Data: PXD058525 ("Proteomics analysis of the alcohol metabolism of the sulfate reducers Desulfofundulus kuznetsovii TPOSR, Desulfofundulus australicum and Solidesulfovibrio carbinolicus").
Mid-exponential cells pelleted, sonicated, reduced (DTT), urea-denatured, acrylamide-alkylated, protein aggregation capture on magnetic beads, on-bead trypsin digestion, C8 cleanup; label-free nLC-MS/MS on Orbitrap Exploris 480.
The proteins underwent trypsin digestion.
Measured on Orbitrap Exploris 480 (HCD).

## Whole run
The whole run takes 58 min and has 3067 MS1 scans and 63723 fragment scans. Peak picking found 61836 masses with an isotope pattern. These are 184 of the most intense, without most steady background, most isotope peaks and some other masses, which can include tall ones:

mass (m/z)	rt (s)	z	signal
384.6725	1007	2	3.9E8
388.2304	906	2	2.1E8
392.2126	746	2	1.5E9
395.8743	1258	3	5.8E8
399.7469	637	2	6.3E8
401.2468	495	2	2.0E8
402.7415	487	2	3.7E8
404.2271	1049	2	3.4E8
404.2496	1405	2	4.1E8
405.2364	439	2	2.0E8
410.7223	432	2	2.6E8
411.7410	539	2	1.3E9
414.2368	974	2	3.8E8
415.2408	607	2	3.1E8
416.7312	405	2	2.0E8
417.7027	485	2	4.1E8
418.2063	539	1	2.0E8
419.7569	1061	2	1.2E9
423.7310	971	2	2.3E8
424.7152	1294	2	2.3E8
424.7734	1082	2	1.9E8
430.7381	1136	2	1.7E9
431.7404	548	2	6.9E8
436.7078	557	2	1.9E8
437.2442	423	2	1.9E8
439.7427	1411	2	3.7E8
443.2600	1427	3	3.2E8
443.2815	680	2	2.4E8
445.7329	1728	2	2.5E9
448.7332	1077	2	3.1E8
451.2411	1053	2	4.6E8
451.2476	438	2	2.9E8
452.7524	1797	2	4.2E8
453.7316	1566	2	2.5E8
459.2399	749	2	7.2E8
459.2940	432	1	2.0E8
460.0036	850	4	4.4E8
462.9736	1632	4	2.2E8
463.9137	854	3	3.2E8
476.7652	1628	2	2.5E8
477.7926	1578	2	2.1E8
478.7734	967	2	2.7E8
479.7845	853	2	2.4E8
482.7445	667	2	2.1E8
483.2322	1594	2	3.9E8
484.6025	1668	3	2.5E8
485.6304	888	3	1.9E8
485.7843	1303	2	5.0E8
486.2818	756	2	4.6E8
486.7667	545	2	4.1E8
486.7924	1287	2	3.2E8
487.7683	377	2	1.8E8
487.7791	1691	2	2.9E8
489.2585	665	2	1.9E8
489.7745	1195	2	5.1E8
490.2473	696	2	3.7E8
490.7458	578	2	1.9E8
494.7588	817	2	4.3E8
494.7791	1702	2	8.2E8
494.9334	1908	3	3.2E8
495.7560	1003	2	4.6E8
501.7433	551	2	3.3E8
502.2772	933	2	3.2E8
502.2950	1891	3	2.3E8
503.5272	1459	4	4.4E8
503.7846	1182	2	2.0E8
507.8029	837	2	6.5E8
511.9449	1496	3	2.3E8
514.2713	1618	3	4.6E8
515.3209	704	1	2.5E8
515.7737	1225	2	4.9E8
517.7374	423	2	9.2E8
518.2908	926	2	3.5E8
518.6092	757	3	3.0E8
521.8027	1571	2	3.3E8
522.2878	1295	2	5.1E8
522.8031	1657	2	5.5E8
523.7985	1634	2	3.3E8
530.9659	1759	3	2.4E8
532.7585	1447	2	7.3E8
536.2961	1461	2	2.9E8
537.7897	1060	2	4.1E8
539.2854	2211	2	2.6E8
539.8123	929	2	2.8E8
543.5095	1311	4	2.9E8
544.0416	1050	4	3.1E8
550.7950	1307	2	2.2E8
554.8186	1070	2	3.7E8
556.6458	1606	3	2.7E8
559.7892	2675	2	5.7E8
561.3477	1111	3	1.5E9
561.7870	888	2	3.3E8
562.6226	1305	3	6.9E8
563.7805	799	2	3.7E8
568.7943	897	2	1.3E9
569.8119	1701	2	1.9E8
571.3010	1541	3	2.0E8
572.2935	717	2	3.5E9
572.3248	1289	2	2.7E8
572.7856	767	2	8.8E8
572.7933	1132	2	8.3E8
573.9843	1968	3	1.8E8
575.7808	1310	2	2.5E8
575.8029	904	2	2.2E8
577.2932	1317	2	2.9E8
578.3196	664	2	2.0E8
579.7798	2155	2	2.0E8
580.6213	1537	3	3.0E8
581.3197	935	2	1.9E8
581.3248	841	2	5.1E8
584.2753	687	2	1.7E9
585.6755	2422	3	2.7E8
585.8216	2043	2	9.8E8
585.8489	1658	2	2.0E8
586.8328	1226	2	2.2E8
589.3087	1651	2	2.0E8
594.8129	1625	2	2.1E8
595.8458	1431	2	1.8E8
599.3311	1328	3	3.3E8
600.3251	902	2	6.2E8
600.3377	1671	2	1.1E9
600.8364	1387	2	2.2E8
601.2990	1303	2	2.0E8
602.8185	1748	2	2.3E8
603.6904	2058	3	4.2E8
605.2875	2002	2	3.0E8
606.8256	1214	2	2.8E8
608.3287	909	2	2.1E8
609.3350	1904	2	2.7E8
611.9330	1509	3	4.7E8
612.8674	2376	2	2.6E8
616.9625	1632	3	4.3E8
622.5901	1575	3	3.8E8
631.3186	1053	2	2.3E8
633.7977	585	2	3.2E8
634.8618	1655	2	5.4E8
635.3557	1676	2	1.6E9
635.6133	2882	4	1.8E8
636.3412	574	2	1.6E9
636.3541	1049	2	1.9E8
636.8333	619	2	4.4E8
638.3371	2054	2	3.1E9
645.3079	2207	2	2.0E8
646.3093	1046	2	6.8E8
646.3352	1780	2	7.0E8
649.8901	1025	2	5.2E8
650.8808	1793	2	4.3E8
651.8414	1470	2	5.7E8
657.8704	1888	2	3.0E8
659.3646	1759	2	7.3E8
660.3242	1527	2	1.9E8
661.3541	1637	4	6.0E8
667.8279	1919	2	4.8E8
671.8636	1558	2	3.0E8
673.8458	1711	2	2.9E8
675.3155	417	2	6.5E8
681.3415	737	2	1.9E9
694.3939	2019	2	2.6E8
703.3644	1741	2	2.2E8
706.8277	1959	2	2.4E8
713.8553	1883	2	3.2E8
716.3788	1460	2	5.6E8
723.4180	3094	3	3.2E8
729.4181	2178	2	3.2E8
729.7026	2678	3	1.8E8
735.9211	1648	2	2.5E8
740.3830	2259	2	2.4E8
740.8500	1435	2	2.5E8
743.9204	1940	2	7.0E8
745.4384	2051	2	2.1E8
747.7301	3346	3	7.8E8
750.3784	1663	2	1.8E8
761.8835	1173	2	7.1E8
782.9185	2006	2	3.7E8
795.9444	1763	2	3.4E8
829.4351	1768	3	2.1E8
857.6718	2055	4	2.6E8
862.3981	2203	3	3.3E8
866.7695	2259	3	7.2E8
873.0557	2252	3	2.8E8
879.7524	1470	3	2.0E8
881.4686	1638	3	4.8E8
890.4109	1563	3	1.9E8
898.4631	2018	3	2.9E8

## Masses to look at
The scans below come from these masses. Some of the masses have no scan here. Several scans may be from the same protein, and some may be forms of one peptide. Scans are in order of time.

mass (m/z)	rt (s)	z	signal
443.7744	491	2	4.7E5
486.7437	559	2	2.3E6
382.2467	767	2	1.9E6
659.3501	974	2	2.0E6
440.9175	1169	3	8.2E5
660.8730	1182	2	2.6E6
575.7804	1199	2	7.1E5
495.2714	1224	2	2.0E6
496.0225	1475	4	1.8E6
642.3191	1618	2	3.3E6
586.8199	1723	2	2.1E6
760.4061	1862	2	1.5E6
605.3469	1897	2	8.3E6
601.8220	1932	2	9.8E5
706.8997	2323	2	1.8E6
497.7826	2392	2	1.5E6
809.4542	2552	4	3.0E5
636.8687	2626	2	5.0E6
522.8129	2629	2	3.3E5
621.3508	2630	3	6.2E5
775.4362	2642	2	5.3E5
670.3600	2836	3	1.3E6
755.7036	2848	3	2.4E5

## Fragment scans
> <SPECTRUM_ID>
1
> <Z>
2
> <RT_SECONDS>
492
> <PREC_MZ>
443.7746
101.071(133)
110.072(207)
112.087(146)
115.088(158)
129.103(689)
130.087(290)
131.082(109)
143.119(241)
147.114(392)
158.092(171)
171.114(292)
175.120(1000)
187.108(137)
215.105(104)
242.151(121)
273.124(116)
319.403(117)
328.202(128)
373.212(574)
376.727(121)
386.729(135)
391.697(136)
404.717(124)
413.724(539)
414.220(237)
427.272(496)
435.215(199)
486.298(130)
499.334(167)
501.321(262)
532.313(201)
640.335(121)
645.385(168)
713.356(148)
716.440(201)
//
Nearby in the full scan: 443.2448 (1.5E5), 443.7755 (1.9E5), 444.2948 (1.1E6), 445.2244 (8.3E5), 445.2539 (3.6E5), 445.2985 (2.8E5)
Sequence: unknown

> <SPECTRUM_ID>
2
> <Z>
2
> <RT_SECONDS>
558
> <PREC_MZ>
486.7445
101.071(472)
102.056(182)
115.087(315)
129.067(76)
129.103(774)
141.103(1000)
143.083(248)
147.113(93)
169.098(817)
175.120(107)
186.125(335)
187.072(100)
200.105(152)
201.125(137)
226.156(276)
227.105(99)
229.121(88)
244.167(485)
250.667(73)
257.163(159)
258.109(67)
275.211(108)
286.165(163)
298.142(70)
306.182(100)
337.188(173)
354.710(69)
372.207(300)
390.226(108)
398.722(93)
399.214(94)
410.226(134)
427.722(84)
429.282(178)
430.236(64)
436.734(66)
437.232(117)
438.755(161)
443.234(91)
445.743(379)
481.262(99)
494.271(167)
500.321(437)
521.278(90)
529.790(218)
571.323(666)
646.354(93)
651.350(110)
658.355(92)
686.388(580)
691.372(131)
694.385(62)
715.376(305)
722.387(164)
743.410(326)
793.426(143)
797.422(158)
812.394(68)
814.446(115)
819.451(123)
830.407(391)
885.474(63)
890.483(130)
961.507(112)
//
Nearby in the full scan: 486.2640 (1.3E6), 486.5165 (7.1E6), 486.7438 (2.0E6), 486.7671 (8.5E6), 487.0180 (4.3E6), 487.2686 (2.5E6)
Sequence: AADGSPVAER
Conf.: 99%
Protein: Phosphoenolpyruvate synthase (C3Y92_03290, A0A4P6HMJ4, Solidesulfovibrio carbinolicus)
Identified fragments:
175.120  y1
571.323  y5
286.165  y5²⁺
658.355  y6
715.376  y7
830.407  y8
143.083  b2
258.109  b3
812.394  y8-H2O
115.087  a2
102.056  immonium E

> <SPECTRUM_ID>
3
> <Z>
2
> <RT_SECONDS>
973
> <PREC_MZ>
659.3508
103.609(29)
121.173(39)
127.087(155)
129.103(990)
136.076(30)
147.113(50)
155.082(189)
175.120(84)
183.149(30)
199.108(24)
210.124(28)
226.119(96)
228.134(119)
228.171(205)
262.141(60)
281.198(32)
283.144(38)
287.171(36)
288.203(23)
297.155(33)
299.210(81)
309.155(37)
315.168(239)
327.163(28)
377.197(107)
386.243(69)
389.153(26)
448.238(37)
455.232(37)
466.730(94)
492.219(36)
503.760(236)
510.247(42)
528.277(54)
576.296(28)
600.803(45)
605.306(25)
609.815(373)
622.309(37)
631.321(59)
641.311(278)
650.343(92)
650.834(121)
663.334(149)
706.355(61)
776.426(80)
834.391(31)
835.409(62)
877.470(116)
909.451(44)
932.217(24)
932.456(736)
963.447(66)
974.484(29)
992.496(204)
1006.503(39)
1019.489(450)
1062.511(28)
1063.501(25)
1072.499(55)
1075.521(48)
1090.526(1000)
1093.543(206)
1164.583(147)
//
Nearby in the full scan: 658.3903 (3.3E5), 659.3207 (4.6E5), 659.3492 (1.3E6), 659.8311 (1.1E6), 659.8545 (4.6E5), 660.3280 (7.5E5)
Sequence: VKASPETLDMAR
Conf.: 99%
Protein: Ubiquinol oxidase polypeptide II (cyoA, A0A4P6HNU3, Solidesulfovibrio carbinolicus)
Identified fragments:
175.120  y1
377.197  y3
492.219  y4
605.306  y5
706.355  y6
835.409  y7
932.456  y8
466.730  y8²⁺
1019.489  y9
510.247  y9²⁺
1090.526  y10
609.815  y11²⁺
228.171  b2
299.210  b3
386.243  b4
1072.499  y10-H2O
600.803  y11-H2O²⁺
281.198  b3-H2O
650.343  precursor-H2O²⁺
650.834  precursor-NH3²⁺
287.171  internal KAS

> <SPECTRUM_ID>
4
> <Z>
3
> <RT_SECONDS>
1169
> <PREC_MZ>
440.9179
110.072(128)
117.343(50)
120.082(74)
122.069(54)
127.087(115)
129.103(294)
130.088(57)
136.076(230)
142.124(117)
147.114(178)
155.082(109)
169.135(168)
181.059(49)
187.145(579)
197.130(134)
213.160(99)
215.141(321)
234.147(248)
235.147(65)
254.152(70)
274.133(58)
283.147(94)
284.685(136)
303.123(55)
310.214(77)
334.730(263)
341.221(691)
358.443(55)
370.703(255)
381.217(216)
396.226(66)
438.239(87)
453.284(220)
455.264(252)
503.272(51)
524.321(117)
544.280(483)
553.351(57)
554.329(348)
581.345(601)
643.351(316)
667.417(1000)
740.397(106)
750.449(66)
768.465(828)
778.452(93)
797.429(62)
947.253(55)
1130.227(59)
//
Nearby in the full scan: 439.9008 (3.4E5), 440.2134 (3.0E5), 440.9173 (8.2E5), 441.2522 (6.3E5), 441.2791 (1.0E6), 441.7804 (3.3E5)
Sequence: KPGVAAGPVYFSK
Conf.: 99%
Protein: Ubiquinol oxidase polypeptide II (cyoA, A0A4P6HNU3, Solidesulfovibrio carbinolicus)
Identified fragments:
147.114  y1
234.147  y2
381.217  y3
544.280  y4
643.351  y5
740.397  y6
370.703  y6²⁺
797.429  y7
453.284  b5
524.321  b6
581.345  b7
129.103  y1-H2O
130.088  y1-NH3
254.152  b6-NH3²⁺
553.351  a7
396.226  internal PGVAA
120.082  immonium F
136.076  immonium Y
Probable second peptide in the scan: ITLVNPPK, charge 2, m/z 441.28; its peaks: b2 215.141, y3 341.221, y4 455.264, y6 667.417, y7 768.465

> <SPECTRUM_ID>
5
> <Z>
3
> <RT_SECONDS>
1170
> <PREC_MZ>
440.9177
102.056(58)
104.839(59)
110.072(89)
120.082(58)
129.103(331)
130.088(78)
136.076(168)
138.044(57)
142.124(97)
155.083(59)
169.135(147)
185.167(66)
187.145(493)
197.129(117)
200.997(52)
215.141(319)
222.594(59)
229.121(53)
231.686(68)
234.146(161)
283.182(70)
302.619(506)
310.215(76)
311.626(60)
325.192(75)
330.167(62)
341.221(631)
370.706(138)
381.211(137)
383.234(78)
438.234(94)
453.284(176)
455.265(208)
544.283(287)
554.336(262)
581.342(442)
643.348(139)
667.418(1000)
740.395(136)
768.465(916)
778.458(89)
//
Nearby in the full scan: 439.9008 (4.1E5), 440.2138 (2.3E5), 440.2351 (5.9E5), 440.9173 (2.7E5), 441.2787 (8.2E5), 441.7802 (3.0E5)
The same precursor as scan 4 and at about the same time. Shared peaks include that scan's b5, b7, y2, y3, y4, y5, y6 and y6²⁺.
Sequence: KPGVAAGPVYFSK
Conf.: 99%
Protein: Ubiquinol oxidase polypeptide II (cyoA, A0A4P6HNU3, Solidesulfovibrio carbinolicus)
Identified fragments:
234.146  y2
381.211  y3
544.283  y4
643.348  y5
740.395  y6
370.706  y6²⁺
283.182  b3
453.284  b5
581.342  b7
129.103  y1-H2O
130.088  y1-NH3
120.082  immonium F
136.076  immonium Y
Probable second peptide in the scan: ITLVNPPK, charge 2, m/z 441.28; its peaks: b2 215.141, y3 341.221, y4 455.265, y5 554.336, y6 667.418, y7 768.465

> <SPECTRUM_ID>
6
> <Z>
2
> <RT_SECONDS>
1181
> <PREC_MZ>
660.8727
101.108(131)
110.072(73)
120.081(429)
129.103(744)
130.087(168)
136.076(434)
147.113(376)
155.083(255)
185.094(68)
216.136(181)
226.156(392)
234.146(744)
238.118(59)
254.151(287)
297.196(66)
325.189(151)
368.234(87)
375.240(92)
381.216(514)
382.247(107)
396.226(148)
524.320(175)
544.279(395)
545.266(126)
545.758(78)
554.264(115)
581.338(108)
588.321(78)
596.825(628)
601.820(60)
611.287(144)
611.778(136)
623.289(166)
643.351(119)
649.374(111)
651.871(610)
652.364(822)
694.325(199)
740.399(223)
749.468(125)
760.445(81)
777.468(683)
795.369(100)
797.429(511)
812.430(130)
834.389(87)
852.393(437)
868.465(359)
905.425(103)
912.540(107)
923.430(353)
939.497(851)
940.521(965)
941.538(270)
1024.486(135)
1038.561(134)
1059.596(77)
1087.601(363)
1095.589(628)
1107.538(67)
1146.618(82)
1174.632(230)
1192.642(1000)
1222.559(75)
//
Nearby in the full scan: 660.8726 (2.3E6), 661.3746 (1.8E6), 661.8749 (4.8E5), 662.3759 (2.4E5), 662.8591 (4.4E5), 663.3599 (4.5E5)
Same neutral mass as scan 5, in a different charge state and at about the same time. Shared peaks include scan 5's b7, y2, y3, y4, y5 and y6.
Sequence: KPGVAAGPVYFSK
Conf.: 99%
Protein: Ubiquinol oxidase polypeptide II (cyoA, A0A4P6HNU3, Solidesulfovibrio carbinolicus)
Identified fragments:
147.113  y1
234.146  y2
381.216  y3
544.279  y4
643.351  y5
740.399  y6
797.429  y7
868.465  y8
939.497  y9
1038.561  y10
1095.589  y11
1192.642  y12
596.825  y12²⁺
226.156  b2
382.247  b4
524.320  b6
581.338  b7
777.468  b9
940.521  b10
1087.601  b11
1174.632  b12
129.103  y1-H2O
130.087  y1-NH3
216.136  y2-H2O
254.151  b6-NH3²⁺
760.445  b9-NH3
101.108  a1
749.468  a9
912.540  a10
651.871  precursor-H2O²⁺
652.364  precursor-NH3²⁺
155.083  internal PG
325.189  internal PGVA
396.226  internal PGVAA
120.081  immonium F
136.076  immonium Y

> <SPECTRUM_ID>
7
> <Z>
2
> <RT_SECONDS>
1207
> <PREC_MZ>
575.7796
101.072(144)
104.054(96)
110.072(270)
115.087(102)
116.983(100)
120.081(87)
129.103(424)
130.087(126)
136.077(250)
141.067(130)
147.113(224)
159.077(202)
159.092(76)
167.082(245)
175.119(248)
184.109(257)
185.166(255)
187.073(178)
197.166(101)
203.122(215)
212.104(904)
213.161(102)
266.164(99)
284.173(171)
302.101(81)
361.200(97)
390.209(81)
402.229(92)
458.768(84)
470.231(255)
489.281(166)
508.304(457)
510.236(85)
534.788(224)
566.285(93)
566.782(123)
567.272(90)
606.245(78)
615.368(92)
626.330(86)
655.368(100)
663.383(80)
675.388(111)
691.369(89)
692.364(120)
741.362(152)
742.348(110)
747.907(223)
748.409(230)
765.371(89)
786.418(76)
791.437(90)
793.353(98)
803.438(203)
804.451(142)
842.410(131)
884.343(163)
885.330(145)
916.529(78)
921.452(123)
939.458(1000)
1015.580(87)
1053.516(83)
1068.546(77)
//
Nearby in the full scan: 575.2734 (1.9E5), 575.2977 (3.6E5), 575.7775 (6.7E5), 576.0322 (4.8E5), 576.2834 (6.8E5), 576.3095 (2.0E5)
Sequence: no reliable match

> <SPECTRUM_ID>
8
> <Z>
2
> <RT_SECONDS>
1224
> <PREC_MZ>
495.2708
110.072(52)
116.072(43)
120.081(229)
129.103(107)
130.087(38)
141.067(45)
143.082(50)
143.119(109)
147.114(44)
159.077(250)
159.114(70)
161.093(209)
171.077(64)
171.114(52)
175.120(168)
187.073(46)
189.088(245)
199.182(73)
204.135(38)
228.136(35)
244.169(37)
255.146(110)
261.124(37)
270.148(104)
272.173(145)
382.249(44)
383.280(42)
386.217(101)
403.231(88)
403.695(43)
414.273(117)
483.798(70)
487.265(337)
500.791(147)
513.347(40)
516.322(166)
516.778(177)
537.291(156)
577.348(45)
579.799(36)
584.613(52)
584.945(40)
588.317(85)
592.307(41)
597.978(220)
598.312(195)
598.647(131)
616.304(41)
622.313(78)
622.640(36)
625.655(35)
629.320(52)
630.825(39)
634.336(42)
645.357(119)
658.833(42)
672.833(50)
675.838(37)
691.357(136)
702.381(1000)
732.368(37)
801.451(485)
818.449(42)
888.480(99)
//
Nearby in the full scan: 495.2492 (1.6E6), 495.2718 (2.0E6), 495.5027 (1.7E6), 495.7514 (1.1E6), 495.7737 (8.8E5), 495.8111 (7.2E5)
Sequence: TSVGELVER
Conf.: 99%
Protein: Phosphoenolpyruvate synthase (C3Y92_03290, A0A4P6HMJ4, Solidesulfovibrio carbinolicus)
Identified fragments:
175.120  y1
403.231  y3
516.322  y4
645.357  y5
702.381  y6
801.451  y7
888.480  y8
189.088  b2
171.077  b2-H2O
270.148  b3-H2O
161.093  a2

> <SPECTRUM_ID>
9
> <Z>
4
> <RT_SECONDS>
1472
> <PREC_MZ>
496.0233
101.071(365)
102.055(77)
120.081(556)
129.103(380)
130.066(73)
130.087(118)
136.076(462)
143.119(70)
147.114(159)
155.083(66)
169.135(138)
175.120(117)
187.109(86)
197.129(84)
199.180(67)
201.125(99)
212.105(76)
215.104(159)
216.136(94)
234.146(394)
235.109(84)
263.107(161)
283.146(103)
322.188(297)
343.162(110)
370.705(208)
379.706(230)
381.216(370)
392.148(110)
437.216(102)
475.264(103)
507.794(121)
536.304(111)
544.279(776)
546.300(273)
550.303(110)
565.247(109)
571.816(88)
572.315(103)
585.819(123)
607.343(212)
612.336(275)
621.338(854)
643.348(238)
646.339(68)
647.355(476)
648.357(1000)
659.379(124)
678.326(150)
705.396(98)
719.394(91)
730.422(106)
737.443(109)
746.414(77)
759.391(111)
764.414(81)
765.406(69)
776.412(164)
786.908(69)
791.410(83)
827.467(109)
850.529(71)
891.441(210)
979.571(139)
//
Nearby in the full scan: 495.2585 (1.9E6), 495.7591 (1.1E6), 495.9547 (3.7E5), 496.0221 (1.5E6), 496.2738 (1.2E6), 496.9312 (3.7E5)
Compared with scan 4, this peptide measures about 660.33 Da heavier. Shared peaks include that scan's y1, y2, y3, y4, y5 and y6²⁺.
Sequence: FDELRKPGVAAGPVYFSK
Conf.: 90%
Protein: Ubiquinol oxidase polypeptide II (cyoA, A0A4P6HNU3, Solidesulfovibrio carbinolicus)
Identified fragments:
147.114  y1
234.146  y2
381.216  y3
544.279  y4
643.348  y5
370.705  y6²⁺
263.107  b2
392.148  b3
621.338  b12²⁺
719.394  b14²⁺
129.103  y1-H2O
130.087  y1-NH3
216.136  y2-H2O
612.336  b12-H2O²⁺
235.109  a2
155.083  internal PG
169.135  internal PV-CO
197.129  internal PV
102.055  immonium E
120.081  immonium F
136.076  immonium Y
Probable second peptide in the scan: VDQPLDFR, charge 2, m/z 495.26; its peaks: y1 175.120, b2 215.104, y2 322.188, b3 343.162, y3 437.216, y4 550.303, y5 647.355

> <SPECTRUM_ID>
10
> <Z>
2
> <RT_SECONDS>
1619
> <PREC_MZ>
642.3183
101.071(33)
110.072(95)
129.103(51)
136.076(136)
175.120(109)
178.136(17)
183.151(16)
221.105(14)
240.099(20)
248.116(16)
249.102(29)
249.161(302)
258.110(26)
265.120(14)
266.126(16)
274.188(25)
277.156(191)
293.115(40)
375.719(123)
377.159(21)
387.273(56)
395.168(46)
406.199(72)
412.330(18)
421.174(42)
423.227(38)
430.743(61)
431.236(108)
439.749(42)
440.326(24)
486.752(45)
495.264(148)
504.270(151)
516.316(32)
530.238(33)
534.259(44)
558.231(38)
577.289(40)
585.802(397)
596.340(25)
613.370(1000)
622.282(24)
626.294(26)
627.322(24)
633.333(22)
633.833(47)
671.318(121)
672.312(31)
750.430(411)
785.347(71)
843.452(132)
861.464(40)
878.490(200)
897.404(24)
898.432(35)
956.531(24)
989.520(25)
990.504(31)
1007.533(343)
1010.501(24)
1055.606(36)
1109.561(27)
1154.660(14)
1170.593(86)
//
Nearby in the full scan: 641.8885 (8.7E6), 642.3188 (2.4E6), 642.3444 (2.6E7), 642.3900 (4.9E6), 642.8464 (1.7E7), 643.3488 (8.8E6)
Sequence: LGSQIYAMGGMR
Conf.: 90%
Protein: Ubiquinol oxidase polypeptide II (cyoA, A0A4P6HNU3, Solidesulfovibrio carbinolicus)
Identified fragments:
175.120  y1
622.282  y6
785.347  y7
898.432  y8
101.071  immonium Q
136.076  immonium Y
Probable second peptide in the scan: KVVIPVAGWGTR, charge 2, m/z 641.89; its peaks: b4 440.326, y8 843.452, y9 956.531, y10 1055.606, y11 1154.660

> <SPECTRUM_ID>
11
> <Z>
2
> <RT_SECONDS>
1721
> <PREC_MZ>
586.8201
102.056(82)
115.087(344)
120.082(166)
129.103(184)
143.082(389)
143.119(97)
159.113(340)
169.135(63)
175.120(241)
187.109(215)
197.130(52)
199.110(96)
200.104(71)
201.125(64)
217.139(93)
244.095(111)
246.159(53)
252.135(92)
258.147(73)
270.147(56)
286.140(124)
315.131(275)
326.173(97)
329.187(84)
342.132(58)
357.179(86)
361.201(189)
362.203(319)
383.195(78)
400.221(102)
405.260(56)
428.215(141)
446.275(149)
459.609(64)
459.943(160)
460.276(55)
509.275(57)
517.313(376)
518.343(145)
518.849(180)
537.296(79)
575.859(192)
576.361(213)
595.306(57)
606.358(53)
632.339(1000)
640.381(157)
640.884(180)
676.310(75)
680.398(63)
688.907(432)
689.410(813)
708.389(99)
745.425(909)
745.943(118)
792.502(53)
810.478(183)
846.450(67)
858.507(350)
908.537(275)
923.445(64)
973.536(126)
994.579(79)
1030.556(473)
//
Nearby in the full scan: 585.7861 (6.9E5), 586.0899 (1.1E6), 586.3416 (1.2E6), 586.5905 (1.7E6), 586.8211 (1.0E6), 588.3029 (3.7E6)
Sequence: AAGDLLDASLAR
Conf.: 99%
Protein: Phosphoenolpyruvate synthase (C3Y92_03290, A0A4P6HMJ4, Solidesulfovibrio carbinolicus)
Identified fragments:
175.120  y1
246.159  y2
446.275  y4
517.313  y5
632.339  y6
745.425  y7
858.507  y8
973.536  y9
1030.556  y10
143.082  b2
200.104  b3
315.131  b4
428.215  b5
115.087  a2
400.221  a5
201.125  internal SL
244.095  internal AGD
286.140  internal GDL
357.179  internal AGDL

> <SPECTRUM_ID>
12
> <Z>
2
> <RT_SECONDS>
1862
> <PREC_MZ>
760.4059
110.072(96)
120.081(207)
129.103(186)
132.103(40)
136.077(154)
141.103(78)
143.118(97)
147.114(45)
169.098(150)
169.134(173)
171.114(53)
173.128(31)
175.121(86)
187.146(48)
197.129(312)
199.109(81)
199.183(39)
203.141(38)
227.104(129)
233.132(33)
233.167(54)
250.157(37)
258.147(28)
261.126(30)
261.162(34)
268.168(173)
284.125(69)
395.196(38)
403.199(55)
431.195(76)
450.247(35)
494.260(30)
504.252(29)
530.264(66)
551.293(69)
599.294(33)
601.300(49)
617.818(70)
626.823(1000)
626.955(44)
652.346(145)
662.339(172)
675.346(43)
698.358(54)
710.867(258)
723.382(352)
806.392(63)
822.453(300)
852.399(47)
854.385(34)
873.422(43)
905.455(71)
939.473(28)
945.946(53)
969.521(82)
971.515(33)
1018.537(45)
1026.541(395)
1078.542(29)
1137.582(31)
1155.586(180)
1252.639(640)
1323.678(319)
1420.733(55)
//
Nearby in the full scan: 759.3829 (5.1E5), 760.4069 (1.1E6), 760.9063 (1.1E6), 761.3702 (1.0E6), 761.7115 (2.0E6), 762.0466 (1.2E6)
Sequence: VPAPEGFVATTGAFR
Conf.: 99%
Protein: Phosphoenolpyruvate synthase (C3Y92_03290, A0A4P6HMJ4, Solidesulfovibrio carbinolicus)
Identified fragments:
175.121  y1
450.247  y4
652.346  y6
723.382  y7
822.453  y8
1026.541  y10
1155.586  y11
1252.639  y12
626.823  y12²⁺
1323.678  y13
662.339  y13²⁺
1420.733  y14
710.867  y14²⁺
197.129  b2
268.168  b3
494.260  b5
551.293  b6
698.358  b7
969.521  b10
1137.582  y11-H2O
617.818  y12-H2O²⁺
250.157  b3-H2O
169.134  a2
141.103  internal PA-CO
143.118  internal VA-CO
169.098  internal PA
171.114  internal VA
199.109  internal PE-CO
227.104  internal PE
284.125  internal PEG
395.196  internal PAPE
431.195  internal PEGF
530.264  internal PEGFV
601.300  internal PEGFVA
120.081  immonium F

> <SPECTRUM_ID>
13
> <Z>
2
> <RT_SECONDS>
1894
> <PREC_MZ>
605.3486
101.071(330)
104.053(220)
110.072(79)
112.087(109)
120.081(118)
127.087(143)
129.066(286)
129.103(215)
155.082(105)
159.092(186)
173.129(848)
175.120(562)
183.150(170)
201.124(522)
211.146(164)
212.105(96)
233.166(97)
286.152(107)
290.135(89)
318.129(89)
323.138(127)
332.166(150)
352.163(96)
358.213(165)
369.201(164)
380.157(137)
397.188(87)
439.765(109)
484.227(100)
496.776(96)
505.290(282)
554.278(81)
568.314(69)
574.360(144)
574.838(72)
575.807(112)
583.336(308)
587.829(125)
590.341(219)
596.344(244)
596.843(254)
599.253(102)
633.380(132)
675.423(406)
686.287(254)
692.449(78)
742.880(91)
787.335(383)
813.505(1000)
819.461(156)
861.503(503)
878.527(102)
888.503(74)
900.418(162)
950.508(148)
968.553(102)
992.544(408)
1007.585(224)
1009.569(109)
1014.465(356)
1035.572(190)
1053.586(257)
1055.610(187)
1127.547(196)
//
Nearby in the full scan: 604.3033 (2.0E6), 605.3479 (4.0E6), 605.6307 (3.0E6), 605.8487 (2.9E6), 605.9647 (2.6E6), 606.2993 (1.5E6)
Sequence: GPGGQPMLLALR
Conf.: 90%
Protein: Phosphoenolpyruvate synthase (C3Y92_03290, A0A4P6HMJ4, Solidesulfovibrio carbinolicus)
Identified fragments:
175.120  y1
813.505  y7
1055.610  y10
155.082  b2
212.105  b3
397.188  b5
1035.572  b11
380.157  b5-NH3
127.087  a2
596.344  precursor-H2O²⁺
101.071  immonium Q
104.053  immonium M
112.087  immonium R-NH3
596.843  precursor-H2O²⁺ isotope

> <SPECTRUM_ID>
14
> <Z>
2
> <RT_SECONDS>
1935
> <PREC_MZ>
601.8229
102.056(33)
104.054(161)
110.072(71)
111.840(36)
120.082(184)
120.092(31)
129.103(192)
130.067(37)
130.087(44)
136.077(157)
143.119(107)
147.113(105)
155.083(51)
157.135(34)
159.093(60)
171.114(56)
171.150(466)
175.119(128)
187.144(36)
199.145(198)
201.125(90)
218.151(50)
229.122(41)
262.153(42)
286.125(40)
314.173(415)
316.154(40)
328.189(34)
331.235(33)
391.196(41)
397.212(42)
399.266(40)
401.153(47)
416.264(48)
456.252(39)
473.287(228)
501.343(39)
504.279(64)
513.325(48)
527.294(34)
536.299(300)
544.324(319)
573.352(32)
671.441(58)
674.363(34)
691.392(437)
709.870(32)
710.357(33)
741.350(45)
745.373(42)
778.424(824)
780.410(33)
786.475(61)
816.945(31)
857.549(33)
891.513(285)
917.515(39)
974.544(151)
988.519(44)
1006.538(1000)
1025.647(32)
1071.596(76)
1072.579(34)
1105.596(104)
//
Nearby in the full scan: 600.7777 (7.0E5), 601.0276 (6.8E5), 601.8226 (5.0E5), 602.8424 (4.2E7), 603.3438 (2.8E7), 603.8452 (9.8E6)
Sequence: MPGMDGIAVLAK
Conf.: 99%
Protein: Histidine kinase (C3Y92_03785, A0A4P6HH16, Solidesulfovibrio carbinolicus)
Identified fragments:
147.113  y1
218.151  y2
331.235  y3
501.343  y5
671.441  y7
786.475  y8
917.515  y9
974.544  y10
1071.596  y11
536.299  y11²⁺
286.125  b3
129.103  y1-H2O
130.087  y1-NH3
201.125  y2-NH3
527.294  y11-H2O²⁺
104.054  immonium M

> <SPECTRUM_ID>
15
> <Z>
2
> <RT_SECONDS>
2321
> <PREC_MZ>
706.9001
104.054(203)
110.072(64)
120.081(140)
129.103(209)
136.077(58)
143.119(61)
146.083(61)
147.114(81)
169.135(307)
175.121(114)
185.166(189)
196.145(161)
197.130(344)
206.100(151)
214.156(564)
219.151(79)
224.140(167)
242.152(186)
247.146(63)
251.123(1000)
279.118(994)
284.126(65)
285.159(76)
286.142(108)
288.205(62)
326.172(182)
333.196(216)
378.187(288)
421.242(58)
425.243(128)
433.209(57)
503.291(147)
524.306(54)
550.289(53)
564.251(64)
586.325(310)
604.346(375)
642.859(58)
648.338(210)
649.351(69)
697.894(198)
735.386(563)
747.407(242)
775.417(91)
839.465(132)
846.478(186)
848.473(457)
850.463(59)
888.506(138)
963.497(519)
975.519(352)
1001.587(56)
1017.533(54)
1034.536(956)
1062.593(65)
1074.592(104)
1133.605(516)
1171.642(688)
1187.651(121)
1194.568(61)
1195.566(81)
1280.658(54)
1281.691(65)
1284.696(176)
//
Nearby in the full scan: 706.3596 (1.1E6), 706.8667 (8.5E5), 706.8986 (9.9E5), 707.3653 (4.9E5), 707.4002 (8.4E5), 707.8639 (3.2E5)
Sequence: QLPVEVVSLDWK
Conf.: 99%
Protein: Ubiquinol oxidase polypeptide II (cyoA, A0A4P6HNU3, Solidesulfovibrio carbinolicus)
Identified fragments:
147.114  y1
333.196  y2
648.338  y5
747.407  y6
846.478  y7
975.519  y8
1074.592  y9
1171.642  y10
586.325  y10²⁺
242.152  b2
129.103  y1-H2O
224.140  b2-H2O
421.242  b4-NH3
550.289  b5-NH3
1062.593  b10-H2O
214.156  a2
697.894  precursor-H2O²⁺
326.172  internal PVE
425.243  internal PVEV
Probable second peptide in the scan: MFVADLMTSQLR, charge 2, m/z 706.36; its peaks: y1 175.121, b2 279.118, y2 288.205, b3 378.187, b5 564.251, y5 604.346, y6 735.386, y7 848.473, y8 963.497, y9 1034.536, y10 1133.605

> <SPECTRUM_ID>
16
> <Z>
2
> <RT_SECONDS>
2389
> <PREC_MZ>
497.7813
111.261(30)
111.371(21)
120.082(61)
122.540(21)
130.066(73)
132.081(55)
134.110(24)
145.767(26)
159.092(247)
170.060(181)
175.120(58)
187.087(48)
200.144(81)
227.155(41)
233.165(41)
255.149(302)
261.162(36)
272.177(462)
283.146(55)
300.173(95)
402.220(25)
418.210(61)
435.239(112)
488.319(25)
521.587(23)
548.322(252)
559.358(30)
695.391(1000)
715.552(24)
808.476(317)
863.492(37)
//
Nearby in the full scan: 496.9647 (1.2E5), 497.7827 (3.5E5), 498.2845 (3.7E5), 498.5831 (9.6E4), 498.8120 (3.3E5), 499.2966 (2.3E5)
Sequence: WLFIYPR
Conf.: 99%
Protein: Ubiquinol oxidase polypeptide II (cyoA, A0A4P6HNU3, Solidesulfovibrio carbinolicus)
Identified fragments:
175.120  y1
435.239  y3
548.322  y4
695.391  y5
808.476  y6
300.173  b2
255.149  y2-NH3
418.210  y3-NH3
233.165  internal LF-CO
261.162  internal LF
120.082  immonium F
159.092  immonium W

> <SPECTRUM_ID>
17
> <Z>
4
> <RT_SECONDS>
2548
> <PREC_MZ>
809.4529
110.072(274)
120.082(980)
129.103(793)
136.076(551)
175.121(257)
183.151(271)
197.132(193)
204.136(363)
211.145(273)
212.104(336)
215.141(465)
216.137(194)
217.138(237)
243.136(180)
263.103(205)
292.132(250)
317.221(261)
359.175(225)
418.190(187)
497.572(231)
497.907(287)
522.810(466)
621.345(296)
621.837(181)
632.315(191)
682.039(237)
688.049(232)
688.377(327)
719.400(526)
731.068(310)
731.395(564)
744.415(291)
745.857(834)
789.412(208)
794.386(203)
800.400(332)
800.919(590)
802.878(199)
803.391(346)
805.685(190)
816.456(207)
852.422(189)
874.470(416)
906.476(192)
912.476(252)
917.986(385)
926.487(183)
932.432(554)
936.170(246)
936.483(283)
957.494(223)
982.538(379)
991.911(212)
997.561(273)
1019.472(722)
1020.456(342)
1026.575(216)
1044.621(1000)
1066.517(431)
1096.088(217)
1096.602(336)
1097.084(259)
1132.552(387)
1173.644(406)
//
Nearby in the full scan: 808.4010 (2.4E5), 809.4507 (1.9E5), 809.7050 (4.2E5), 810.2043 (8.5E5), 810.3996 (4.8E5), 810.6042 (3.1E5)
Relative to scan 9, the neutral mass is about 1253.72 Da heavier. Shared peaks include that scan's b2, b12²⁺ and b14²⁺. Shifted by that mass, divided by the ion's charge: scan 9's y6²⁺ to 997.561 (y18²⁺ here).
Sequence: FDELRKPGVAAGPVYFSKVEPGIFEAILGK
Conf.: 90%
Protein: Ubiquinol oxidase polypeptide II (cyoA, A0A4P6HNU3, Solidesulfovibrio carbinolicus)
Identified fragments:
204.136  y2
317.221  y3
1044.621  y10
522.810  y10²⁺
1173.644  y11
997.561  y18²⁺
263.103  b2
621.345  b12²⁺
719.400  b14²⁺
800.919  b15²⁺
874.470  b16²⁺
917.986  b17²⁺
688.049  b19³⁺
1096.088  b20²⁺
731.068  b20³⁺
129.103  y1-H2O
926.487  b8-NH3
1096.602  b10-NH3
120.082  immonium F
136.076  immonium Y
688.377  b19³⁺ isotope

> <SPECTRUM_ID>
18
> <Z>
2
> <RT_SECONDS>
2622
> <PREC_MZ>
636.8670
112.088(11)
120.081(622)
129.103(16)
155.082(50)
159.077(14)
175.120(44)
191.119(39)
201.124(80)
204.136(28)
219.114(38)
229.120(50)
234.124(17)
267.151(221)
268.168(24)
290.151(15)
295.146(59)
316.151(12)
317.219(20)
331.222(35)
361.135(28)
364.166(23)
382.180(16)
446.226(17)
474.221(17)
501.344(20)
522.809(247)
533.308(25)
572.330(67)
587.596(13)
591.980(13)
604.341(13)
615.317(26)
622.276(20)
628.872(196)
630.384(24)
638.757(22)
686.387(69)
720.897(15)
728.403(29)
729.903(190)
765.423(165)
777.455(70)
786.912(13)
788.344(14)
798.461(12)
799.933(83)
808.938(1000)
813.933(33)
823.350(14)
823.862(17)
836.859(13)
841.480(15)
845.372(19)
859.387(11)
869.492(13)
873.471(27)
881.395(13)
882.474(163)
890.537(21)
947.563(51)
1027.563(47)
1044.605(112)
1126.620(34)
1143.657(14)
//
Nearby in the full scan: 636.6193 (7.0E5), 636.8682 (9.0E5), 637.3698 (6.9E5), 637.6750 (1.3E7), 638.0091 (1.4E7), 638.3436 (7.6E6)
Against scan 17, the neutral mass is about 1962.06 Da lighter. The peaks in common include that scan's y2, y3, y10 and y10²⁺.
Sequence: VEPGIFEAILGK
Conf.: 99%
Protein: Ubiquinol oxidase polypeptide II (cyoA, A0A4P6HNU3, Solidesulfovibrio carbinolicus)
Identified fragments:
204.136  y2
317.219  y3
501.344  y5
630.384  y6
777.455  y7
890.537  y8
947.563  y9
1044.605  y10
522.809  y10²⁺
229.120  b2
1126.620  b11
129.103  y1-H2O
201.124  a2
268.168  internal PGI
615.317  internal PGIFEA
120.081  immonium F

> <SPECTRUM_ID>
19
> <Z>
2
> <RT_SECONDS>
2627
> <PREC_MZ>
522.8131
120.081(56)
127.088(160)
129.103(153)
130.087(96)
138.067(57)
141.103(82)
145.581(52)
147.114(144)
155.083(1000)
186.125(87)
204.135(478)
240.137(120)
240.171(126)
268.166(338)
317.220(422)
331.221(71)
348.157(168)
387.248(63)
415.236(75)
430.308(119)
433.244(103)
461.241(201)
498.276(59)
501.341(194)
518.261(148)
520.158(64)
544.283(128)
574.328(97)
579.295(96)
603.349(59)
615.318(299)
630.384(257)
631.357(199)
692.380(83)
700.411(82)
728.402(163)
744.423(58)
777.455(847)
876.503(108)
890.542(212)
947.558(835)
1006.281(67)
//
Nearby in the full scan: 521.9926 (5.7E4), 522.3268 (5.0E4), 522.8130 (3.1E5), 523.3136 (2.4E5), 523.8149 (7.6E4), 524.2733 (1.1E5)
Against scan 18, this peptide measures about 228.11 Da lighter. Recurring here: scan 18's y2, y3, y5, y6, y7, y8 and y9.
Sequence: PGIFEAILGK
Conf.: 99%
Protein: Ubiquinol oxidase polypeptide II (cyoA, A0A4P6HNU3, Solidesulfovibrio carbinolicus)
Identified fragments:
147.114  y1
204.135  y2
317.220  y3
430.308  y4
501.341  y5
630.384  y6
777.455  y7
890.542  y8
947.558  y9
155.083  b2
268.166  b3
415.236  b4
544.283  b5
615.318  b6
728.402  b7
129.103  y1-H2O
130.087  y1-NH3
186.125  y2-H2O
127.088  a2
240.171  a3
700.411  a7
348.157  internal FEA
461.241  internal IFEA
120.081  immonium F

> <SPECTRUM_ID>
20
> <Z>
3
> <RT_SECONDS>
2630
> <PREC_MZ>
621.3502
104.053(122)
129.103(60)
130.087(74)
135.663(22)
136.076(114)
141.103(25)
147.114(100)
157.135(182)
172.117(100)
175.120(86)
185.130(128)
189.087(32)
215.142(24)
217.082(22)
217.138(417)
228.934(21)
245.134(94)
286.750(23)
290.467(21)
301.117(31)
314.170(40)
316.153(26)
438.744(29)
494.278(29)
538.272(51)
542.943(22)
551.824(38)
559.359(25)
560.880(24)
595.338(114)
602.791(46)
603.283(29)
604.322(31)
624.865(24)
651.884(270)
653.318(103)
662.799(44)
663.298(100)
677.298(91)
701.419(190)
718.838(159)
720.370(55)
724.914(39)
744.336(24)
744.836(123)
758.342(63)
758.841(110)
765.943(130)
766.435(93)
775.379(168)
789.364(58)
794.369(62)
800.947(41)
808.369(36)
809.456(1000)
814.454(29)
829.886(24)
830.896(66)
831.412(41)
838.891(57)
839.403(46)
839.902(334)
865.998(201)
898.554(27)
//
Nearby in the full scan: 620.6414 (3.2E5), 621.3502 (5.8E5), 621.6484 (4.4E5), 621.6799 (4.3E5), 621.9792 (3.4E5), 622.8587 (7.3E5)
Sequence: MLSEVLSLLRPEVYGR
Conf.: 99%
Protein: Histidine kinase (C3Y92_03785, A0A4P6HH16, Solidesulfovibrio carbinolicus)
Identified fragments:
175.120  y1
494.278  y4
720.370  y6
438.744  y7²⁺
551.824  y9²⁺
595.338  y10²⁺
651.884  y11²⁺
701.419  y12²⁺
765.943  y13²⁺
809.456  y14²⁺
865.998  y15²⁺
245.134  b2
800.947  y14-NH3²⁺
217.138  a2
189.087  internal SE-CO
217.082  internal SE
316.153  internal SEV
104.053  immonium M
136.076  immonium Y

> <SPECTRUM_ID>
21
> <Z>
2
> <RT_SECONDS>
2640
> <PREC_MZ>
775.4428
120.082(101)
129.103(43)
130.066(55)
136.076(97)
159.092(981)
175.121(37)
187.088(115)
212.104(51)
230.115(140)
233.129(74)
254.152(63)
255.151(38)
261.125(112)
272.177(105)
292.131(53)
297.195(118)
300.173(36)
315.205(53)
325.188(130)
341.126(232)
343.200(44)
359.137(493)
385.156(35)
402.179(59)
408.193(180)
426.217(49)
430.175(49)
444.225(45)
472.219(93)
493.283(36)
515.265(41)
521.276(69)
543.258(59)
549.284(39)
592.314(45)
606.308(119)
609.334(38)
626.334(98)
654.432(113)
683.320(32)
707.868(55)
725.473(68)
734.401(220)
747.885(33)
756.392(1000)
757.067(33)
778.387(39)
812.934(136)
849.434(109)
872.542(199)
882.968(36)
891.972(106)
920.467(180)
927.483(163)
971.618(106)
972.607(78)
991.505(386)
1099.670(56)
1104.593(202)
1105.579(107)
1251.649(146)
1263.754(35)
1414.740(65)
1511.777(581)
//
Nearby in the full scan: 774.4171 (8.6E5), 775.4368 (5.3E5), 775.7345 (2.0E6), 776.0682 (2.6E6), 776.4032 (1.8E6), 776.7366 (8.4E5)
Sequence: WTYQVFAPGVLLR
Conf.: 90%
Protein: Phosphoenolpyruvate synthase (C3Y92_03290, A0A4P6HMJ4, Solidesulfovibrio carbinolicus)
Identified fragments:
175.121  y1
654.432  y6
725.473  y7
872.542  y8
971.618  y9
1099.670  y10
254.152  internal PGV
325.188  internal APGV
120.082  immonium F
136.076  immonium Y
159.092  immonium W
Probable second peptide in the scan: GDWIAGTIPYFIAADKGGMVSR, charge 3, m/z 775.73; its peaks: b3 359.137, b5 543.258, y5 549.284, y6 606.308, y7 734.401, y8 849.434, y9 920.467, y10 991.505, y11 1104.593, y14 1511.777

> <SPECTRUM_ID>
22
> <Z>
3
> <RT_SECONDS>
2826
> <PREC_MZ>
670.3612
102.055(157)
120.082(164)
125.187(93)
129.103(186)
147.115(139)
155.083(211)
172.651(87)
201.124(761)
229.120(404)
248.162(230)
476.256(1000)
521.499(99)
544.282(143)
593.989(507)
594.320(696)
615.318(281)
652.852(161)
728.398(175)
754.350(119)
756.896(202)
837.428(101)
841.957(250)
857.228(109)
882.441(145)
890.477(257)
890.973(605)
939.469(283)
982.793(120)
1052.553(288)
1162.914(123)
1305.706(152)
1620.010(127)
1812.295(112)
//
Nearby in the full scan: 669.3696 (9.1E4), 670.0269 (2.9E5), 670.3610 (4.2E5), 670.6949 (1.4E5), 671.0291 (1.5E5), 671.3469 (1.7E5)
Sequence: VEPGIFEAILGKYDPMTK via the M+1 peak
Conf.: 99%
Protein: Ubiquinol oxidase polypeptide II (cyoA, A0A4P6HNU3, Solidesulfovibrio carbinolicus)
Identified fragments:
147.115  y1
248.162  y2
476.256  y4
754.350  y6
882.441  y7
939.469  y8
1052.553  y9
756.896  y13²⁺
841.957  y15²⁺
890.477  y16²⁺
593.989  y16³⁺
229.120  b2
129.103  y1-H2O
201.124  a2
155.083  internal PG
544.282  internal PGIFE
615.318  internal PGIFEA
102.055  immonium E
120.082  immonium F
594.320  y16³⁺ isotope
890.973  y16²⁺ isotope

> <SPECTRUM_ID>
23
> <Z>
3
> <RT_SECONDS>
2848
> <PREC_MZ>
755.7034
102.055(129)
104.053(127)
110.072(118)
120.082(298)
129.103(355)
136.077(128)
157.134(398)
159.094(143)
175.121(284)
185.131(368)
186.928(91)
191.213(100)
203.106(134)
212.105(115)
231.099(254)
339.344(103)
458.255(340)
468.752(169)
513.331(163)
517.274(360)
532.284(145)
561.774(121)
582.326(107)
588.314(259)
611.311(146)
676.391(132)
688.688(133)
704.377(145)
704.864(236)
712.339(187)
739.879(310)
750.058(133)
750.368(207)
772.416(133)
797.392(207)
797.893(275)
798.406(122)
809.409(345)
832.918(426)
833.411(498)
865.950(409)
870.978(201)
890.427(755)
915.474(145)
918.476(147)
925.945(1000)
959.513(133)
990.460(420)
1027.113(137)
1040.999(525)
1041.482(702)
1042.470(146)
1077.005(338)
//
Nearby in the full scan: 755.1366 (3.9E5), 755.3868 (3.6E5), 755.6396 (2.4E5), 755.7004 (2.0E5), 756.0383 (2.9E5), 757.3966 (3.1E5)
Sequence: LATEADADAWVADFLERTDR
Conf.: 99%
Protein: Phosphoenolpyruvate synthase (C3Y92_03290, A0A4P6HMJ4, Solidesulfovibrio carbinolicus)
Identified fragments:
175.121  y1
468.752  y7²⁺
611.311  y10²⁺
739.879  y12²⁺
797.392  y13²⁺
832.918  y14²⁺
890.427  y15²⁺
925.945  y16²⁺
990.460  y17²⁺
1040.999  y18²⁺
185.131  b2
918.476  y7-H2O
157.134  a2
203.106  internal TE-CO
231.099  internal TE
102.055  immonium E
120.082  immonium F
159.094  immonium W
797.893  y13²⁺ isotope

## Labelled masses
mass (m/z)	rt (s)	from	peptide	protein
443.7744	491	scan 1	unassigned	-
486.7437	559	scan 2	AADGSPVAER	Phosphoenolpyruvate synthase (A0A4P6HMJ4)
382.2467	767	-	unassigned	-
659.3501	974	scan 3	VKASPETLDMAR	cyoA
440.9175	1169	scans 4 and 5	KPGVAAGPVYFSK	cyoA
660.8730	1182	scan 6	KPGVAAGPVYFSK	cyoA
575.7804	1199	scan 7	unassigned	-
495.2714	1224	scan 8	TSVGELVER	Phosphoenolpyruvate synthase (A0A4P6HMJ4)
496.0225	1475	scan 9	FDELRKPGVAAGPVYFSK	cyoA
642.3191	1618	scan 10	LGSQIYAMGGMR	cyoA
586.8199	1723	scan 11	AAGDLLDASLAR	Phosphoenolpyruvate synthase (A0A4P6HMJ4)
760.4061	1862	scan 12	VPAPEGFVATTGAFR	Phosphoenolpyruvate synthase (A0A4P6HMJ4)
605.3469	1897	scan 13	GPGGQPMLLALR	Phosphoenolpyruvate synthase (A0A4P6HMJ4)
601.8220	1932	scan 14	MPGMDGIAVLAK	Histidine kinase (A0A4P6HH16)
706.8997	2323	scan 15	QLPVEVVSLDWK	cyoA
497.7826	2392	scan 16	WLFIYPR	cyoA
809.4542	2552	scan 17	FDELRKPGVAAGPVYFSKVEPGIFEAILGK	cyoA
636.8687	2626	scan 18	VEPGIFEAILGK	cyoA
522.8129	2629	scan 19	PGIFEAILGK	cyoA
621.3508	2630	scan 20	MLSEVLSLLRPEVYGR	Histidine kinase (A0A4P6HH16)
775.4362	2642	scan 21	WTYQVFAPGVLLR	Phosphoenolpyruvate synthase (A0A4P6HMJ4)
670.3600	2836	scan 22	VEPGIFEAILGKYDPMTK via the M+1 peak	cyoA
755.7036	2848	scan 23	LATEADADAWVADFLERTDR	Phosphoenolpyruvate synthase (A0A4P6HMJ4)

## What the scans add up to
- Scans 2, 8, 11, 12, 13, 21 and 23: 7 peptides of Phosphoenolpyruvate synthase (C3Y92_03290, A0A4P6HMJ4, Solidesulfovibrio carbinolicus). These scans cover residues 10-22, 69-77, 145-159, 220-231, 547-556, 766-777 and 804-823 of its 823 residues.
- Scans 3, 4, 5, 6, 9, 10, 15, 16, 17, 18, 19 and 22: 10 peptides of Ubiquinol oxidase polypeptide II (cyoA, A0A4P6HNU3, Solidesulfovibrio carbinolicus). These scans cover residues 126-144, 179-190 and 237-284 of its 319 residues.
- Scans 14 and 20: 2 peptides of Histidine kinase (C3Y92_03785, A0A4P6HH16, Solidesulfovibrio carbinolicus). These scans cover residues 56-67 and 142-157 of its 384 residues.